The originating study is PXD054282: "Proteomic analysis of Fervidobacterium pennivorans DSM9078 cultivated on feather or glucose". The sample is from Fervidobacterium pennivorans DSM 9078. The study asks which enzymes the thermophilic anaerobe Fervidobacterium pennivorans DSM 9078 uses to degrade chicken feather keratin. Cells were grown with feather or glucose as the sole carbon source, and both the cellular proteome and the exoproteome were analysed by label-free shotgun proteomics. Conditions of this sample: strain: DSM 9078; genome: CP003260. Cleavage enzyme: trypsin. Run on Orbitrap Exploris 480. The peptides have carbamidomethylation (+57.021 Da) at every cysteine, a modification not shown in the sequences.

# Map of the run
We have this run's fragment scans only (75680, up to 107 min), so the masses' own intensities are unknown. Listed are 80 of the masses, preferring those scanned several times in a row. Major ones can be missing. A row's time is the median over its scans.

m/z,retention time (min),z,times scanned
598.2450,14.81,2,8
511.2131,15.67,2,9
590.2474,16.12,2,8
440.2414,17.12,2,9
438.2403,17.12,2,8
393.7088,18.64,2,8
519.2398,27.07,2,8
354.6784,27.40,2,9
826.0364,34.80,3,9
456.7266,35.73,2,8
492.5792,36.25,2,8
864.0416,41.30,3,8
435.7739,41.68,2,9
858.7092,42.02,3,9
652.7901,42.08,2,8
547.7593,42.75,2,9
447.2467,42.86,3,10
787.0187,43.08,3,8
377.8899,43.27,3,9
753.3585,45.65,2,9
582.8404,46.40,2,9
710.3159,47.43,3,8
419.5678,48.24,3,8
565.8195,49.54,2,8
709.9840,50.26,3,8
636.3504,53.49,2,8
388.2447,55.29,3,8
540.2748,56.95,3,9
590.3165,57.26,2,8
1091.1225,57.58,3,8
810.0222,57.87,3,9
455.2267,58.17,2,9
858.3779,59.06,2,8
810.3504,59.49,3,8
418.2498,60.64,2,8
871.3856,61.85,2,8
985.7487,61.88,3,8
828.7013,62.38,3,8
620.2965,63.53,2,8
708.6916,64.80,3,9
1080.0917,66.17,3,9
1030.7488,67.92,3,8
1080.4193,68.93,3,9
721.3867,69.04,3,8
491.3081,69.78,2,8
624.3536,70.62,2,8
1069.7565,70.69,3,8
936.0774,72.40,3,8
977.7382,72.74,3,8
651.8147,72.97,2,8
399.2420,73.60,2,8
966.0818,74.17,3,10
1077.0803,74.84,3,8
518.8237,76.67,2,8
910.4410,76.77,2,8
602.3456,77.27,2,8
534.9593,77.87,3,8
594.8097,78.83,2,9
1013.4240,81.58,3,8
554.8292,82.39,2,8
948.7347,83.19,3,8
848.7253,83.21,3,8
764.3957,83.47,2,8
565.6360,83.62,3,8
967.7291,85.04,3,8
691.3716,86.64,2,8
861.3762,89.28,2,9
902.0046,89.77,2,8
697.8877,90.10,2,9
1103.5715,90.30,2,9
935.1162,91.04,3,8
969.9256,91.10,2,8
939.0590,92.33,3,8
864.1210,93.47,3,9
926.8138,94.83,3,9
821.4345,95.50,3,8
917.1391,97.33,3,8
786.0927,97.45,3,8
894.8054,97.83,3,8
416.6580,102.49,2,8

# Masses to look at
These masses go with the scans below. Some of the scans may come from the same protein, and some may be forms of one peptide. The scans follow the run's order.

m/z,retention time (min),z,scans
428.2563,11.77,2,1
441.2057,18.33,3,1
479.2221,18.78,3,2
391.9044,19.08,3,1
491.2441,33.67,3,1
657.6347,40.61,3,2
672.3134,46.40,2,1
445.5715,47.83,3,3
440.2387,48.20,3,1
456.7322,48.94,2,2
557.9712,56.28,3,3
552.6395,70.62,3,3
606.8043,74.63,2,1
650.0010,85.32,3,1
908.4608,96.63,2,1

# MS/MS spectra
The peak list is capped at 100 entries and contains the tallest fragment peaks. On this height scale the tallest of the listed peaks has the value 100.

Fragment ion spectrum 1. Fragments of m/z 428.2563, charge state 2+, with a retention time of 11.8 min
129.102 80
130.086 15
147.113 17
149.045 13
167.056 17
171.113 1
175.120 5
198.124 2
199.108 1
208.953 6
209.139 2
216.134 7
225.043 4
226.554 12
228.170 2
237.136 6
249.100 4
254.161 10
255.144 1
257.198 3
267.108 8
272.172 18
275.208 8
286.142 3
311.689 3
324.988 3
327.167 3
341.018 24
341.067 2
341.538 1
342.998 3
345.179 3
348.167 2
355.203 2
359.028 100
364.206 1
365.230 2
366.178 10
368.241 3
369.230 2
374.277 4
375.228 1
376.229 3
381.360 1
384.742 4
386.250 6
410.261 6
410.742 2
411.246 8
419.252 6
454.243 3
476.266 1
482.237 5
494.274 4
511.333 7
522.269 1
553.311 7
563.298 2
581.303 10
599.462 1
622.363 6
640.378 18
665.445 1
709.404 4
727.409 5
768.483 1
Sequences that fit: {"SKEHVKK": "99%"}
Protein: NADH:ubiquinone oxidoreductase, NADH-binding (51 kD) subunit (Ferpe_1116, H9UCH4)
Interpreted peaks: y1 +K 147.113; y2 +K 275.208; y3 +V 374.277; y4 +H 511.333; y5 +E 640.378; y6 +K 768.483; y6++ 384.742; b2 +SK 216.134; b3 +E 345.179; b4 +H 482.237; b5 +V 581.303; b6 +K 709.404; b6++ 355.203; y1-H2O 129.102; y1-NH3 130.086; y2-H2O 257.198; y5-H2O 622.363; y5-H2O++ 311.689; y6-NH3++ 376.229; b2-H2O 198.124; b2-NH3 199.108; b3-H2O 327.167; b5-H2O 563.298; a4 454.243; a5 553.311; p-H2O++ 419.252; int(EHV-H2O) 348.167; int(HVK) 365.230; int(EHV) 366.178; int(KEHV) 494.274

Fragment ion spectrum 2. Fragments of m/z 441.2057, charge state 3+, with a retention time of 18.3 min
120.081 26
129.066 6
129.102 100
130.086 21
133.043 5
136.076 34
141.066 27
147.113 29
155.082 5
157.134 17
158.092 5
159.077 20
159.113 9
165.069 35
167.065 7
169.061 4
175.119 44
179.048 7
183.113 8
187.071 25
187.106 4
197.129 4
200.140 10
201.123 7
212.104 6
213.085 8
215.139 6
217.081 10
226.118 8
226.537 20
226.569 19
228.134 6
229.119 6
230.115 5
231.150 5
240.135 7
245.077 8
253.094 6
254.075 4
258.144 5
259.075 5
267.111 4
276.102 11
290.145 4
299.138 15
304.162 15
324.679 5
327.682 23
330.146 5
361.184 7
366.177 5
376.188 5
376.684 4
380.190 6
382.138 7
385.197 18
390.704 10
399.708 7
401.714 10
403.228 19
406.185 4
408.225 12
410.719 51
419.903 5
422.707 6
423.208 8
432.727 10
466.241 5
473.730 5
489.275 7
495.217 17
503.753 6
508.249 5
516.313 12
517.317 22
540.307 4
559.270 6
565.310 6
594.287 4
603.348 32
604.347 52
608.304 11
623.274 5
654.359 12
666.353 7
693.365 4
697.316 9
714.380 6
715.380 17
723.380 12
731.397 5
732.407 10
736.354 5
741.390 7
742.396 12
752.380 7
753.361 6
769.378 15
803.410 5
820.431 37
Sequences that fit: {"ADEGEPGTFKDR": "99%"}
Protein: NADH:ubiquinone oxidoreductase, NADH-binding (51 kD) subunit (Ferpe_1116, H9UCH4)
Interpreted peaks: y1 +R 175.119; y2 +D 290.145; y4 +FK 565.310; y5 +T 666.353; y6 +G 723.380; y7 +P 820.431; y7++ 410.719; y9++ +GE 503.753; b2 +AD 187.071; y1-NH3 158.092; y5-H2O++ 324.679; y7-NH3 803.410; y7-H2O++ 401.714; y10-H2O++ 559.270; b2-H2O 169.061; a2 159.077; imm. F 120.081

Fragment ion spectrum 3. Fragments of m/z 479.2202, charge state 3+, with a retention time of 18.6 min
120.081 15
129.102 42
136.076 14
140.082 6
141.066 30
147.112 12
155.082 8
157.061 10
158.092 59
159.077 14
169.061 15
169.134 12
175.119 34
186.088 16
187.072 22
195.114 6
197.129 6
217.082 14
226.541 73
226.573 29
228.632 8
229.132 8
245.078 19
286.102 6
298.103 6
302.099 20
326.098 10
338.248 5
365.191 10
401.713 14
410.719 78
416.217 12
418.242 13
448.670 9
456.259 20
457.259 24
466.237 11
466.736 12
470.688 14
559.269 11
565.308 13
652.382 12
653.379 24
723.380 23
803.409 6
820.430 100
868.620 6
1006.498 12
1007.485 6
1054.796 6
Against scan 2, the neutral mass is about 114.04 Da heavier. Recurring here: that scan's y1, y4, y6, y7 and y7++.
Sequences that fit: {"NADEGEPGTFKDR": "99%"}
Protein: NADH:ubiquinone oxidoreductase, NADH-binding (51 kD) subunit (Ferpe_1116, H9UCH4)
Interpreted peaks: y1 +R 175.119; y3 +KD 418.242; y4 +F 565.308; y6 +GT 723.380; y7 +P 820.430; y7++ 410.719; y9 +GE 1006.498; b2 +NA 186.088; y7-NH3 803.409; y7-H2O++ 401.713; y8-H2O++ 466.237; y10-H2O++ 559.269; b2-NH3 169.061; a2 158.092; int(GT-H2O) 141.066; int(PG) 155.082; int(GT) 159.077; int(AD) 187.072; int(DE-CO) 217.082; int(DE) 245.078; int(DEG) 302.099; imm. F 120.081; y8-H2O++ iso1 466.736

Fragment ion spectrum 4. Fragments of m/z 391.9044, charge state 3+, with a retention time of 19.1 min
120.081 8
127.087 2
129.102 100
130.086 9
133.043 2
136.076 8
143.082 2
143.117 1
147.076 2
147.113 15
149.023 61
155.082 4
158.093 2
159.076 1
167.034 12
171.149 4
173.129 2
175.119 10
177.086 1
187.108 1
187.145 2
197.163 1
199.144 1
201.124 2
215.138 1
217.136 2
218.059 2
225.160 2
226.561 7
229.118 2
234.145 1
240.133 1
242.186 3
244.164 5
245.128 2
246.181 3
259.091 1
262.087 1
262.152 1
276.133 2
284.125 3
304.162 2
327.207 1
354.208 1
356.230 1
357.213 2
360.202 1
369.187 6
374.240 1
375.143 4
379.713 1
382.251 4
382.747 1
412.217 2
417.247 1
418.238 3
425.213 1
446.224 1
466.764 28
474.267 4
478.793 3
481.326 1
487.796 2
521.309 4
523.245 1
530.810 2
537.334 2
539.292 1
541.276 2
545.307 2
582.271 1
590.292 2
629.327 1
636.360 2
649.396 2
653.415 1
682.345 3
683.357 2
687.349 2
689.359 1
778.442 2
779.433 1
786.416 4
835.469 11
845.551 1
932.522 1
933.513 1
Sequences that fit: {"LKPGEKFQVK": "99%"}
Protein: NADH:ubiquinone oxidoreductase, NADH-binding (51 kD) subunit (Ferpe_1116, H9UCH4)
Interpreted peaks: y1 +K 147.113; y2 +V 246.181; y3 +Q 374.240; y4 +F 521.309; y5 +K 649.396; y6 +E 778.442; y7 +G 835.469; y7++ 418.238; y8 +P 932.522; y8++ 466.764; y9++ +K 530.810; y9+++ 354.208; b2 +LK 242.186; b6++ 327.207; y1-H2O 129.102; y1-NH3 130.086; y3-NH3 357.213; b2-NH3 225.160; int(PGE) 284.125; int(KPGE) 412.217; int(PGEKFQ) 687.349; imm. F 120.081
Looks chimeric with: KNIDTGAGLER/3 at m/z 391.88, with y1 175.119; y2 304.162; b3 356.230; y3 417.247; y4 474.267; y5 545.307; b6 629.327

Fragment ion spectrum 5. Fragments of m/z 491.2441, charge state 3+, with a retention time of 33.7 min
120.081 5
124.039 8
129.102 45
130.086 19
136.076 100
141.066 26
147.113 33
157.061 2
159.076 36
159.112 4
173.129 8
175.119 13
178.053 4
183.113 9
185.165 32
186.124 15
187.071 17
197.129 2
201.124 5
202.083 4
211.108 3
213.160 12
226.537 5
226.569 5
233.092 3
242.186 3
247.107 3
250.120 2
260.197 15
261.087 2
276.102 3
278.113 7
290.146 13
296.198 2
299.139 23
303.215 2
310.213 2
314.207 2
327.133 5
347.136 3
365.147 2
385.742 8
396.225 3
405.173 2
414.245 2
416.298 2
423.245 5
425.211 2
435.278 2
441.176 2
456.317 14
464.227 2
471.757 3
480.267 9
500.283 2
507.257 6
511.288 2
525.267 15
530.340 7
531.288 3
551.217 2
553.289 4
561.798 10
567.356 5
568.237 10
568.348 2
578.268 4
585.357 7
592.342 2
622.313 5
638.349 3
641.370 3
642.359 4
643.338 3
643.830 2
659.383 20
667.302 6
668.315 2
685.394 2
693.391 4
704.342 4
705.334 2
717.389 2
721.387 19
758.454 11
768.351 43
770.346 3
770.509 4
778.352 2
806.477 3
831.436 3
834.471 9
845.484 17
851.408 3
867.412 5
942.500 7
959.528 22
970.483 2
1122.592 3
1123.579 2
Sequences that fit: {"GEYYNSVENLRK": "99%"}
Protein: NADH:ubiquinone oxidoreductase, NADH-binding (51 kD) subunit (Ferpe_1116, H9UCH4)
Interpreted peaks: y1 +K 147.113; y2 +R 303.215; y3 +L 416.298; y4 +N 530.340; y5 +E 659.383; y6 +V 758.454; y7 +S 845.484; y7++ 423.245; y8 +N 959.528; y8++ 480.267; y9 +Y 1122.592; y9++ 561.798; b2 +GE 187.071; y1-H2O 129.102; y1-NH3 130.086; y5-H2O 641.370; y5-NH3 642.359; y8-NH3 942.500; y8-NH3++ 471.757; y9-NH3++ 553.289; a2 159.076; int(YNS-H2O) 347.136; int(YNS) 365.147; int(YYN) 441.176; imm. Y 136.076

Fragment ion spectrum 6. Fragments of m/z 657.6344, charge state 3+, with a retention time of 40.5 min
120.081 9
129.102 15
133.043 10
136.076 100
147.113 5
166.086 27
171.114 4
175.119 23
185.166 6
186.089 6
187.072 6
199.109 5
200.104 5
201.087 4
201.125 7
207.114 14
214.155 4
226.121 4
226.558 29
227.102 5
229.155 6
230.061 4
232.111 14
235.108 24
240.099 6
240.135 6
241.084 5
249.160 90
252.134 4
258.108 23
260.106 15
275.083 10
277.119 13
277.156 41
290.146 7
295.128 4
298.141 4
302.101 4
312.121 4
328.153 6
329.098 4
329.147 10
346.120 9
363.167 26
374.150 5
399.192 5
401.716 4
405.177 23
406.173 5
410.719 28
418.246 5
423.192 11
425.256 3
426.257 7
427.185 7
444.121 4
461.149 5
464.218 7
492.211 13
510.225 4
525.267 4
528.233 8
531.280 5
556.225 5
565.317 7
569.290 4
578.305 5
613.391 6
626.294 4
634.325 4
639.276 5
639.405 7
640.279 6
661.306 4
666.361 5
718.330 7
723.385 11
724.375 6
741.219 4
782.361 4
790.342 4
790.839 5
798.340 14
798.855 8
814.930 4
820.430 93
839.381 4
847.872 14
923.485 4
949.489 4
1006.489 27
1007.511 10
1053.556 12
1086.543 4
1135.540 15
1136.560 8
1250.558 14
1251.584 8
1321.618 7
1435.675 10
Relative to scan 3, this peptide measures about 535.24 Da heavier. Shared peaks include that scan's y1, y3, y4, y6, y7, y7++ and y9.
Sequences that fit: {"YIVCNADEGEPGTFKDR": "99%"}
Protein: NADH:ubiquinone oxidoreductase, NADH-binding (51 kD) subunit (Ferpe_1116, H9UCH4)
Interpreted peaks: y1 +R 175.119; y2 +D 290.146; y3 +K 418.246; y4 +F 565.317; y5 +T 666.361; y6 +G 723.385; y7 +P 820.430; y7++ 410.719; y8 +E 949.489; y9 +G 1006.489; y10 +E 1135.540; y11 +D 1250.558; y12 +A 1321.618; y12++ 661.306; y13++ +N 718.330; y14++ +C 798.340; y15++ +V 847.872; b2 +YI 277.156; y7-H2O++ 401.716; a2 249.160; int(NA) 186.089; int(AD) 187.072; int(EP-CO) 199.109; int(EP) 227.102; int(VC-CO) 232.111; int(VC) 260.106; int(CN) 275.083; int(DEG) 302.101; int(CNA) 346.120; int(VCN) 374.150; int(CNAD) 461.149; imm. F 120.081; imm. C(cam) 133.043; imm. Y 136.076

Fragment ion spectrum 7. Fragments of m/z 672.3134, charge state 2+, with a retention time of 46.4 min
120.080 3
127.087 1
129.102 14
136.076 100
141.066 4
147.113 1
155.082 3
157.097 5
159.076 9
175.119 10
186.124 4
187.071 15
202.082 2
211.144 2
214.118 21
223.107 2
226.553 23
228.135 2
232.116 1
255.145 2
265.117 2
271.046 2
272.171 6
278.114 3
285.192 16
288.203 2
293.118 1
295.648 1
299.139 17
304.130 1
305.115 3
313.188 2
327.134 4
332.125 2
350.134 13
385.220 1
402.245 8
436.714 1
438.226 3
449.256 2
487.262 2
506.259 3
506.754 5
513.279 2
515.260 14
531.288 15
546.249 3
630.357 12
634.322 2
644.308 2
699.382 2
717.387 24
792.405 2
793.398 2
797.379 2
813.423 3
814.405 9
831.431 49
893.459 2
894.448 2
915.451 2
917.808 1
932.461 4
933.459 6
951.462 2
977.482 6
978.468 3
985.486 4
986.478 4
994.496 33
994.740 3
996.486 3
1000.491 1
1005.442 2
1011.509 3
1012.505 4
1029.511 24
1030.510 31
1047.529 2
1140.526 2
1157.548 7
Compared with scan 5, the neutral mass is about 128.10 Da lighter. The peaks in common include that scan's b2. Moved by the same mass: that scan's y2 to 175.119 (y1 here), y3 to 288.203 (y2 here), y4 to 402.245 (y3 here), y5 to 531.288 (y4 here), y6 to 630.357 (y5 here).
Sequences that fit: {"GEYYNSVENLR": "99%"}
Protein: NADH:ubiquinone oxidoreductase, NADH-binding (51 kD) subunit (Ferpe_1116, H9UCH4)
Interpreted peaks: y1 +R 175.119; y2 +L 288.203; y3 +N 402.245; y4 +E 531.288; y5 +V 630.357; y6 +S 717.387; y7 +N 831.431; y8 +Y 994.496; y9 +Y 1157.548; b2 +GE 187.071; b3 +Y 350.134; y3-NH3 385.220; y4-H2O 513.279; y6-H2O 699.382; y7-H2O 813.423; y7-NH3 814.405; y9-NH3 1140.526; b3-H2O 332.125; a2 159.076; int(NS) 202.082; int(NL) 228.135; int(YN) 278.114; int(YY-CO) 299.139; int(YY) 327.134; imm. Y 136.076

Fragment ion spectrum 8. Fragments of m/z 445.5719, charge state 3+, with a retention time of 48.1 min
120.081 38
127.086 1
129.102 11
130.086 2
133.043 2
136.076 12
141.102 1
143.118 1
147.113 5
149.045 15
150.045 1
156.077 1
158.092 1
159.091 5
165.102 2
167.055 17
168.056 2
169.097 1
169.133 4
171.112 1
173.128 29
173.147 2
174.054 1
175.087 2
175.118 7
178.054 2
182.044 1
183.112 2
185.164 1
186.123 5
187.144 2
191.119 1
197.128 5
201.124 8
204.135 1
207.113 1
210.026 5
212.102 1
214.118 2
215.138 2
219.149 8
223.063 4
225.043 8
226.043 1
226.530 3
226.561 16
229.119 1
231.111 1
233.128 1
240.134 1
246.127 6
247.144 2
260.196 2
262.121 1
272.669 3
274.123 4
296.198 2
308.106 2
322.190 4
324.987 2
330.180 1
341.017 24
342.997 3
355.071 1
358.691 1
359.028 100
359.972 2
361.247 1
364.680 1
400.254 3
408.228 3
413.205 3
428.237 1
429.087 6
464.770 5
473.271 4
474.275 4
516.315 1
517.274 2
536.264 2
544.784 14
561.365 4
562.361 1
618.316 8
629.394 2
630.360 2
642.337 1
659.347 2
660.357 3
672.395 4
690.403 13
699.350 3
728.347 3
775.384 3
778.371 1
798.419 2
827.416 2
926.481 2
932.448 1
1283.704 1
Sequences that fit: {"VFCLVGDVNRR": "99%"}
Protein: NADH:ubiquinone oxidoreductase, NADH-binding (51 kD) subunit (Ferpe_1116, H9UCH4)
Interpreted peaks: y1 +R 175.118; y4++ +VNR 272.669; y5++ +D 330.180; y6++ +G 358.691; y7++ +V 408.228; y8++ +L 464.770; y9++ +C 544.784; y10++ +F 618.316; b2 +VF 247.144; y1-NH3 158.092; y3-NH3 428.237; y5-NH3 642.337; y6-NH3 699.350; y7-NH3 798.419; y9-NH3++ 536.264; a2 219.149; imm. F 120.081; imm. C(cam) 133.043

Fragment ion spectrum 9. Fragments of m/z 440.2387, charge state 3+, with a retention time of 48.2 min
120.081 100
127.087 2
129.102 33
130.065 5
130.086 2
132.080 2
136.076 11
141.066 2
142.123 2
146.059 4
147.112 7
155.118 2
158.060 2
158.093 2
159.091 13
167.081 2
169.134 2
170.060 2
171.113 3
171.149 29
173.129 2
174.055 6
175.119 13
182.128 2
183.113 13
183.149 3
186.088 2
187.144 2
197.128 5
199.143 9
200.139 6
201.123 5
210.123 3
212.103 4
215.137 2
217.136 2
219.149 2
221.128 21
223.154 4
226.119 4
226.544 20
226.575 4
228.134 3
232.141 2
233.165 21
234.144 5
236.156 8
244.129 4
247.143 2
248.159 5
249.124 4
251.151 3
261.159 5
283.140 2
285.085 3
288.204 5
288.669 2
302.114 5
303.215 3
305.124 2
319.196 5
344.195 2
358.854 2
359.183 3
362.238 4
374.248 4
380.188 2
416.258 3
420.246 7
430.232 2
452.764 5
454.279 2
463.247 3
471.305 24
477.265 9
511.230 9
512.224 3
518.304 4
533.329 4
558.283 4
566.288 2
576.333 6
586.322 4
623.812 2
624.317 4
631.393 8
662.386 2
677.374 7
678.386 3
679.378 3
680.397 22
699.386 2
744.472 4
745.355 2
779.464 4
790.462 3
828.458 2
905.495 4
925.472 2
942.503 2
Sequences that fit: {"QVWDLTVDKSK": "90%"}
Protein: NADH:ubiquinone oxidoreductase, NADH-binding (51 kD) subunit (Ferpe_1116, H9UCH4)
Interpreted peaks: y1 +K 147.112; y2 +S 234.144; y3 +K 362.238; y4 +D 477.265; y5 +V 576.333; y5++ 288.669; y6 +T 677.374; y7 +L 790.462; y8 +D 905.495; b2 +QV 228.134; y1-H2O 129.102; y1-NH3 130.086; b2-H2O 210.123; b4-H2O 511.230; b5-H2O 624.317; a2 200.139; imm. W 159.091
Looks chimeric with: VVFLTATK/2 at m/z 439.77, with b2 199.143; y2 248.159; y3 319.196; y4 420.246; y5 533.329; y6 680.397; y7 779.464

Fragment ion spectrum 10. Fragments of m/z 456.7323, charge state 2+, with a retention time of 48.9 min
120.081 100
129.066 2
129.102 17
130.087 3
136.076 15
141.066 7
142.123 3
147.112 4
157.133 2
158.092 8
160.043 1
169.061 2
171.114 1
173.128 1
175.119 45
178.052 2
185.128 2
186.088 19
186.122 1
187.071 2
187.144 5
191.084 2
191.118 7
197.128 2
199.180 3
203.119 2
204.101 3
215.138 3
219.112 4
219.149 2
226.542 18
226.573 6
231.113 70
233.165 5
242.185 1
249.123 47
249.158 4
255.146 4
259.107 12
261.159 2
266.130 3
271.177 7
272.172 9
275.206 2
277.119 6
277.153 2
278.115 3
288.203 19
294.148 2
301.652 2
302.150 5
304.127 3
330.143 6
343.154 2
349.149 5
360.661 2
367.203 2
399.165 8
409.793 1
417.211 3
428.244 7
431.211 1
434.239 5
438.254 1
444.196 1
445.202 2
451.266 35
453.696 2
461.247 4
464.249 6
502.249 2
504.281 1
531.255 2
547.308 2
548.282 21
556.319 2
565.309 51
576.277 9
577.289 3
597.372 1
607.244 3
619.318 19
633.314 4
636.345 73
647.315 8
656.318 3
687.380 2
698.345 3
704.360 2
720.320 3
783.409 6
Sequences that fit: {"EFANYLR": "99%"}
Protein: NADH:ubiquinone oxidoreductase, NADH-binding (51 kD) subunit (Ferpe_1116, H9UCH4)
Interpreted peaks: y1 +R 175.119; y2 +L 288.203; y3 +Y 451.266; y4 +N 565.309; y5 +A 636.345; y6 +F 783.409; b2 +EF 277.119; y1-NH3 158.092; y2-NH3 271.177; y3-NH3 434.239; y4-NH3 548.282; y5-NH3 619.318; b2-H2O 259.107; b3-H2O 330.143; b5-H2O 607.244; a2 249.123; int(AN) 186.088; int(FA-CO) 191.118; int(FA) 219.112; int(YL-CO) 249.158; int(YL) 277.153; int(NY) 278.115; int(ANY) 349.149; imm. F 120.081; imm. Y 136.076

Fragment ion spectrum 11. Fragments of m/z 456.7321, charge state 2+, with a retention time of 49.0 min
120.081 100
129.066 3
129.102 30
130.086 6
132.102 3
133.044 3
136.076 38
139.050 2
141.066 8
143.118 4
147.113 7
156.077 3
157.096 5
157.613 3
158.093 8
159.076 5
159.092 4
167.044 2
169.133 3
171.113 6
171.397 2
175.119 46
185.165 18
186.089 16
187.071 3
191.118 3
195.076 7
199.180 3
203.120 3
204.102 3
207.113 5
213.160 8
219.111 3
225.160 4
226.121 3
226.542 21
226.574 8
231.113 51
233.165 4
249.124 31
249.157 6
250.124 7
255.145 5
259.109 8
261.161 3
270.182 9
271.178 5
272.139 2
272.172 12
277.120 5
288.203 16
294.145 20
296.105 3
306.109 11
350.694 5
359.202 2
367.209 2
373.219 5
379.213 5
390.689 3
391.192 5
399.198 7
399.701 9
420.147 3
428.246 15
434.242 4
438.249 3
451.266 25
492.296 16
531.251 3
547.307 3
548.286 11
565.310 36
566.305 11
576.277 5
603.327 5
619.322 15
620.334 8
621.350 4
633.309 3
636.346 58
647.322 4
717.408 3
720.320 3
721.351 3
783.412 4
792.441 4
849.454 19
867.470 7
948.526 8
Same precursor as scan 10 and at about the same time. The peaks in common include that scan's b2, y1, y2, y3, y4, y5 and y6.
Sequences that fit: {"EFANYLR": "99%"}
Protein: NADH:ubiquinone oxidoreductase, NADH-binding (51 kD) subunit (Ferpe_1116, H9UCH4)
Interpreted peaks: y1 +R 175.119; y2 +L 288.203; y3 +Y 451.266; y4 +N 565.310; y5 +A 636.346; y6 +F 783.412; b2 +EF 277.120; y1-NH3 158.093; y2-NH3 271.178; y3-NH3 434.242; y4-NH3 548.286; y5-NH3 619.322; b2-H2O 259.109; a2 249.124; int(AN) 186.089; int(FA-CO) 191.118; int(FA) 219.111; imm. F 120.081; imm. Y 136.076

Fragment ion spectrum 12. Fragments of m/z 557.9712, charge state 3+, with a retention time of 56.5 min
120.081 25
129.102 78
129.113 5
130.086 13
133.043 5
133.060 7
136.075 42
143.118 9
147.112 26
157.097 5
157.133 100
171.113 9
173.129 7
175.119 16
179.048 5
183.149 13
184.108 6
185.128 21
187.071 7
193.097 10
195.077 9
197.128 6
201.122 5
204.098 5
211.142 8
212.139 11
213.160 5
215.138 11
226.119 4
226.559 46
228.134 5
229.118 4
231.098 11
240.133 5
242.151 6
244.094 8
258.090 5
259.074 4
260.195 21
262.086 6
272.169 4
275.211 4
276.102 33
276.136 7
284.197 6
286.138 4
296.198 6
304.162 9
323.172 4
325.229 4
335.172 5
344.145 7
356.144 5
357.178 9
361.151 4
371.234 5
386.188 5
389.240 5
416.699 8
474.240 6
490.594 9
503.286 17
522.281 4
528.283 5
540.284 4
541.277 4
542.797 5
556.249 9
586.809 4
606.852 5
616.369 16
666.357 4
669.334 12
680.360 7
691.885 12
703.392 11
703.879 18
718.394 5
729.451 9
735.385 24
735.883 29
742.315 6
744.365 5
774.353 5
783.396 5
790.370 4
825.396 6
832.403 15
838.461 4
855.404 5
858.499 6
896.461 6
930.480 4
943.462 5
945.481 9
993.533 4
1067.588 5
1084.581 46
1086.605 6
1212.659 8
Sequences that fit: {"ALQM[Oxidation]KPEEIINEIK": "99%"}
Protein: NADH:ubiquinone oxidoreductase, NADH-binding (51 kD) subunit (Ferpe_1116, H9UCH4)
Interpreted peaks: y1 +K 147.112; y2 +I 260.195; y3 +E 389.240; y4 +N 503.286; y5 +I 616.369; y6 +I 729.451; y7 +E 858.499; y9 +PE 1084.581; y9++ 542.797; y10 +K 1212.659; y10++ 606.852; y11++ +M[Oxidation] 680.360; b2 +AL 185.128; b8 943.462; y1-H2O 129.102; y1-NH3 130.086; y3-H2O 371.234; y12-H2O++ 735.385; y12-NH3++ 735.883; a2 157.133; int(PEE) 356.144; int(INE) 357.178

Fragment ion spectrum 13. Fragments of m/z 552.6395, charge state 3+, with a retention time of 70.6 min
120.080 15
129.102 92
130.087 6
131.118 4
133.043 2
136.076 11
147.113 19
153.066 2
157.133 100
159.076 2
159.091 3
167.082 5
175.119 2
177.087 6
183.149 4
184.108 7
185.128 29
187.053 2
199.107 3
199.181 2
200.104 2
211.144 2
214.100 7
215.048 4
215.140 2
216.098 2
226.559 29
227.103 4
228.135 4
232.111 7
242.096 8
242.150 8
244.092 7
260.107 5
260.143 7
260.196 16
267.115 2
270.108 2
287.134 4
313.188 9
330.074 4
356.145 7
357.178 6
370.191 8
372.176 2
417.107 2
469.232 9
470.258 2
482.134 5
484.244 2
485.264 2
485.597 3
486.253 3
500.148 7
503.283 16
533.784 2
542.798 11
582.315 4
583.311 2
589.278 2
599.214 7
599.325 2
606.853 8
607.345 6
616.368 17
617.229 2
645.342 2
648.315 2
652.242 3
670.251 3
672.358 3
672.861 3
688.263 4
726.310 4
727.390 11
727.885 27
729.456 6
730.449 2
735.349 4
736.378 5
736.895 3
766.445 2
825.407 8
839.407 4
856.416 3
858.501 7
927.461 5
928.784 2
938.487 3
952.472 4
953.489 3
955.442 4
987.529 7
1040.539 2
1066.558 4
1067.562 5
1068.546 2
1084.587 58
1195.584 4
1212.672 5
Relative to scan 12, this peptide measures about 16.00 Da lighter. Shared peaks include that scan's y4, y5, y6, y7, y9, y9++, y10 and y10++. Moved by the same mass, divided by the ion's charge: scan 12's b8 to 927.461, y11++ to 672.358.
Sequences that fit: {"ALQMKPEEIINEIK": "99%"}
Protein: NADH:ubiquinone oxidoreductase, NADH-binding (51 kD) subunit (Ferpe_1116, H9UCH4)
Interpreted peaks: y1 +K 147.113; y2 +I 260.196; y4 +NE 503.283; y5 +I 616.368; y6 +I 729.456; y7 +E 858.501; y8 +E 987.529; y9 +P 1084.587; y9++ 542.798; y10 +K 1212.672; y10++ 606.853; y11++ +M 672.358; b2 +AL 185.128; b3 +Q 313.188; b8 927.461; b9 +I 1040.539; y1-H2O 129.102; y1-NH3 130.087; y4-H2O 485.264; y4-NH3 486.253; y9-NH3 1067.562; y9-H2O++ 533.784; y12-H2O++ 727.390; y12-NH3++ 727.885; a2 157.133; int(PE-CO) 199.107; int(NE-CO) 216.098; int(PE) 227.103; int(IN) 228.135; int(QM-CO) 232.111; int(LQ) 242.150; int(NE) 244.092; int(QM) 260.107; int(MK) 260.143; int(PEE) 356.145; int(INE) 357.178; int(EEI) 372.176; int(PEEI) 469.232; int(EIIN) 470.258; int(PEEII) 582.315; y11++ iso1 672.861

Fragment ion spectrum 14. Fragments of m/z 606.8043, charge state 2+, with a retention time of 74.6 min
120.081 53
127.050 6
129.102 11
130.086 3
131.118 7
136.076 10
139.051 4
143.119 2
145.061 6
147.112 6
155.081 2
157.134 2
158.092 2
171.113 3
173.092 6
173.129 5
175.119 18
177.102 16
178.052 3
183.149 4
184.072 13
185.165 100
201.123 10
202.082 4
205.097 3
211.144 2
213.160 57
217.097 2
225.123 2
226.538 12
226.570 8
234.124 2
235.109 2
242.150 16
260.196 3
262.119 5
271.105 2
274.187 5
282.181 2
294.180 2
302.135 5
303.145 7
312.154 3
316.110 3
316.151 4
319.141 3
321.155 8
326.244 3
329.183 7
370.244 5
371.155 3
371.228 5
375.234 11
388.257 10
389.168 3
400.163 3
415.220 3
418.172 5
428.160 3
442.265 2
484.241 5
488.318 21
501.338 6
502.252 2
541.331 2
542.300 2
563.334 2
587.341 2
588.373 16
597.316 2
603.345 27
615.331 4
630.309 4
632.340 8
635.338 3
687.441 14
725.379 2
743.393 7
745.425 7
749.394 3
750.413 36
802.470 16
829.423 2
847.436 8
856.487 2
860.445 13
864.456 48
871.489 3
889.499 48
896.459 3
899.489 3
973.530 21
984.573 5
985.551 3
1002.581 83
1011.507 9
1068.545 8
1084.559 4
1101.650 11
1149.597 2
Sequences that fit: {"GSGFNFDLTVR": "99%"}
Protein: NADH:ubiquinone oxidoreductase, NADH-binding (51 kD) subunit (Ferpe_1116, H9UCH4)
Interpreted peaks: y1 +R 175.119; y2 +V 274.187; y3 +T 375.234; y4 +L 488.318; y5 +D 603.345; y6 +F 750.413; y7 +N 864.456; y9 +GF 1068.545; b2 +GS 145.061; b3 +G 202.082; y1-NH3 158.092; y7-NH3 847.436; b2-H2O 127.050; b3-H2O 184.072; int(GFN) 319.141; imm. F 120.081

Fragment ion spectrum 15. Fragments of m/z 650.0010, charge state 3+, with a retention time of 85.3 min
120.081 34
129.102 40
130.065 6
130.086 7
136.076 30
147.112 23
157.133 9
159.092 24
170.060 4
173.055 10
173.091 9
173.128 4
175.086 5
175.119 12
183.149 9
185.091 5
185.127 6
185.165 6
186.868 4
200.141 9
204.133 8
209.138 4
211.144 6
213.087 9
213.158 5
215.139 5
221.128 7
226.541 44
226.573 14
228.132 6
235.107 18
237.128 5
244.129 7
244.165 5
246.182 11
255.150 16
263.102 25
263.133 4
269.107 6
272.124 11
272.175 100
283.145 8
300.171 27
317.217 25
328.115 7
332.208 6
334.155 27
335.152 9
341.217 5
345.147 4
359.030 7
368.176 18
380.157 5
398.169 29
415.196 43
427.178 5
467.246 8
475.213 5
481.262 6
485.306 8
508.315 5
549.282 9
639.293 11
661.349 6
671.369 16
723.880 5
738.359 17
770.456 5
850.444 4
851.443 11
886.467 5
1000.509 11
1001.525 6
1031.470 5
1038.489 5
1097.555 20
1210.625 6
Sequences that fit: {"DGVVMHVLPDDVYYVVK": "99%"}
Protein: NADH:ubiquinone oxidoreductase, NADH-binding (51 kD) subunit (Ferpe_1116, H9UCH4)
Interpreted peaks: y1 +K 147.112; y2 +V 246.182; y3++ +V 173.128; y4 +Y 508.315; y5 +Y 671.369; y6 +V 770.456; y8 +DD 1000.509; y9 +P 1097.555; y9++ 549.282; y10 +L 1210.625; y12++ +HV 723.880; b2 +DG 173.055; b3 +V 272.124; b6 +VMH 639.293; b7 +V 738.359; b8 +L 851.443; y1-H2O 129.102; y1-NH3 130.086; a3 244.129; int(PDD) 328.115; int(VMH) 368.176; int(VVMH) 467.246; int(MHVL) 481.262; imm. Y 136.076

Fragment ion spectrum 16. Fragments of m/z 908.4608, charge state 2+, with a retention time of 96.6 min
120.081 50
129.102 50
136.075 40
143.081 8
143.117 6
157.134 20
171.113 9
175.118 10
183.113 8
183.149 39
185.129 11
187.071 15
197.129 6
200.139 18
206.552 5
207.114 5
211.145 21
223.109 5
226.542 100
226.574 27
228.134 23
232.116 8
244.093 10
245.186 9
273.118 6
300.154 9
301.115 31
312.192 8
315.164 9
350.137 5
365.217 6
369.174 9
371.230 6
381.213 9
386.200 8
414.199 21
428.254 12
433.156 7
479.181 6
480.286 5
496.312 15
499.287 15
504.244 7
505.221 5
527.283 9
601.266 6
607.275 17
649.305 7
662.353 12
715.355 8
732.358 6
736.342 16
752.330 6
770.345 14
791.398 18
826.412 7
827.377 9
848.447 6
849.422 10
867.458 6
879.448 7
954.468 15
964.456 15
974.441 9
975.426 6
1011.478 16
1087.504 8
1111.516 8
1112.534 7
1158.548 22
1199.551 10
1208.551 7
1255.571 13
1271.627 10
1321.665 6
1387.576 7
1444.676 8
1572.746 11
Sequences that fit: {"AIKDAYEYGFLGENIL": "99%"}
Protein: NADH:ubiquinone oxidoreductase, NADH-binding (51 kD) subunit (Ferpe_1116, H9UCH4)
Interpreted peaks: y2 +IL 245.186; b2 +AI 185.129; b4 +KD 428.254; b5 +A 499.287; b6 +Y 662.353; b7 +E 791.398; b8 +Y 954.468; b9 +G 1011.478; b10 +F 1158.548; b11 +L 1271.627; y5-H2O 527.283; a2 157.134; int(LGE) 300.154; int(GEN) 301.115; int(KDA) 315.164; int(DAY) 350.137; int(LGEN) 414.199; int(DAYE) 479.181; imm. F 120.081; imm. Y 136.075

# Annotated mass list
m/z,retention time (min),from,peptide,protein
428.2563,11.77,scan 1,SKEHVKK,"NADH:ubiquinone oxidoreductase, NADH-binding (51 kD) subunit (H9UCH4)"
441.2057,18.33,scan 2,ADEGEPGTFKDR,"NADH:ubiquinone oxidoreductase, NADH-binding (51 kD) subunit (H9UCH4)"
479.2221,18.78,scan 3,NADEGEPGTFKDR,"NADH:ubiquinone oxidoreductase, NADH-binding (51 kD) subunit (H9UCH4)"
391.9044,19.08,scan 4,LKPGEKFQVK,"NADH:ubiquinone oxidoreductase, NADH-binding (51 kD) subunit (H9UCH4)"
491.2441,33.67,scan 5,GEYYNSVENLRK,"NADH:ubiquinone oxidoreductase, NADH-binding (51 kD) subunit (H9UCH4)"
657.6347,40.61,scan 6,YIVCNADEGEPGTFKDR,"NADH:ubiquinone oxidoreductase, NADH-binding (51 kD) subunit (H9UCH4)"
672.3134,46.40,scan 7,GEYYNSVENLR,"NADH:ubiquinone oxidoreductase, NADH-binding (51 kD) subunit (H9UCH4)"
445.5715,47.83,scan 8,VFCLVGDVNRR,"NADH:ubiquinone oxidoreductase, NADH-binding (51 kD) subunit (H9UCH4)"
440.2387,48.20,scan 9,QVWDLTVDKSK,"NADH:ubiquinone oxidoreductase, NADH-binding (51 kD) subunit (H9UCH4)"
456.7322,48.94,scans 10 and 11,EFANYLR,"NADH:ubiquinone oxidoreductase, NADH-binding (51 kD) subunit (H9UCH4)"
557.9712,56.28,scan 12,ALQM[Oxidation]KPEEIINEIK,"NADH:ubiquinone oxidoreductase, NADH-binding (51 kD) subunit (H9UCH4)"
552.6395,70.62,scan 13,ALQMKPEEIINEIK,"NADH:ubiquinone oxidoreductase, NADH-binding (51 kD) subunit (H9UCH4)"
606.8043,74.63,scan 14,GSGFNFDLTVR,"NADH:ubiquinone oxidoreductase, NADH-binding (51 kD) subunit (H9UCH4)"
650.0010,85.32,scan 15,DGVVMHVLPDDVYYVVK,"NADH:ubiquinone oxidoreductase, NADH-binding (51 kD) subunit (H9UCH4)"
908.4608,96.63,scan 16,AIKDAYEYGFLGENIL,"NADH:ubiquinone oxidoreductase, NADH-binding (51 kD) subunit (H9UCH4)"

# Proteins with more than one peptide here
- Scans 1, 2, 3, 4, 5, 6, 7, 8, 9, 10, 11, 12, 13, 14, 15 and 16: 14 peptides of NADH:ubiquinone oxidoreductase, NADH-binding (51 kD) subunit (Ferpe_1116, H9UCH4). These scans cover residues 21-27, 51-74, 85-105, 137-150, 180-196, 228-266 and 343-353 of its 537 residues.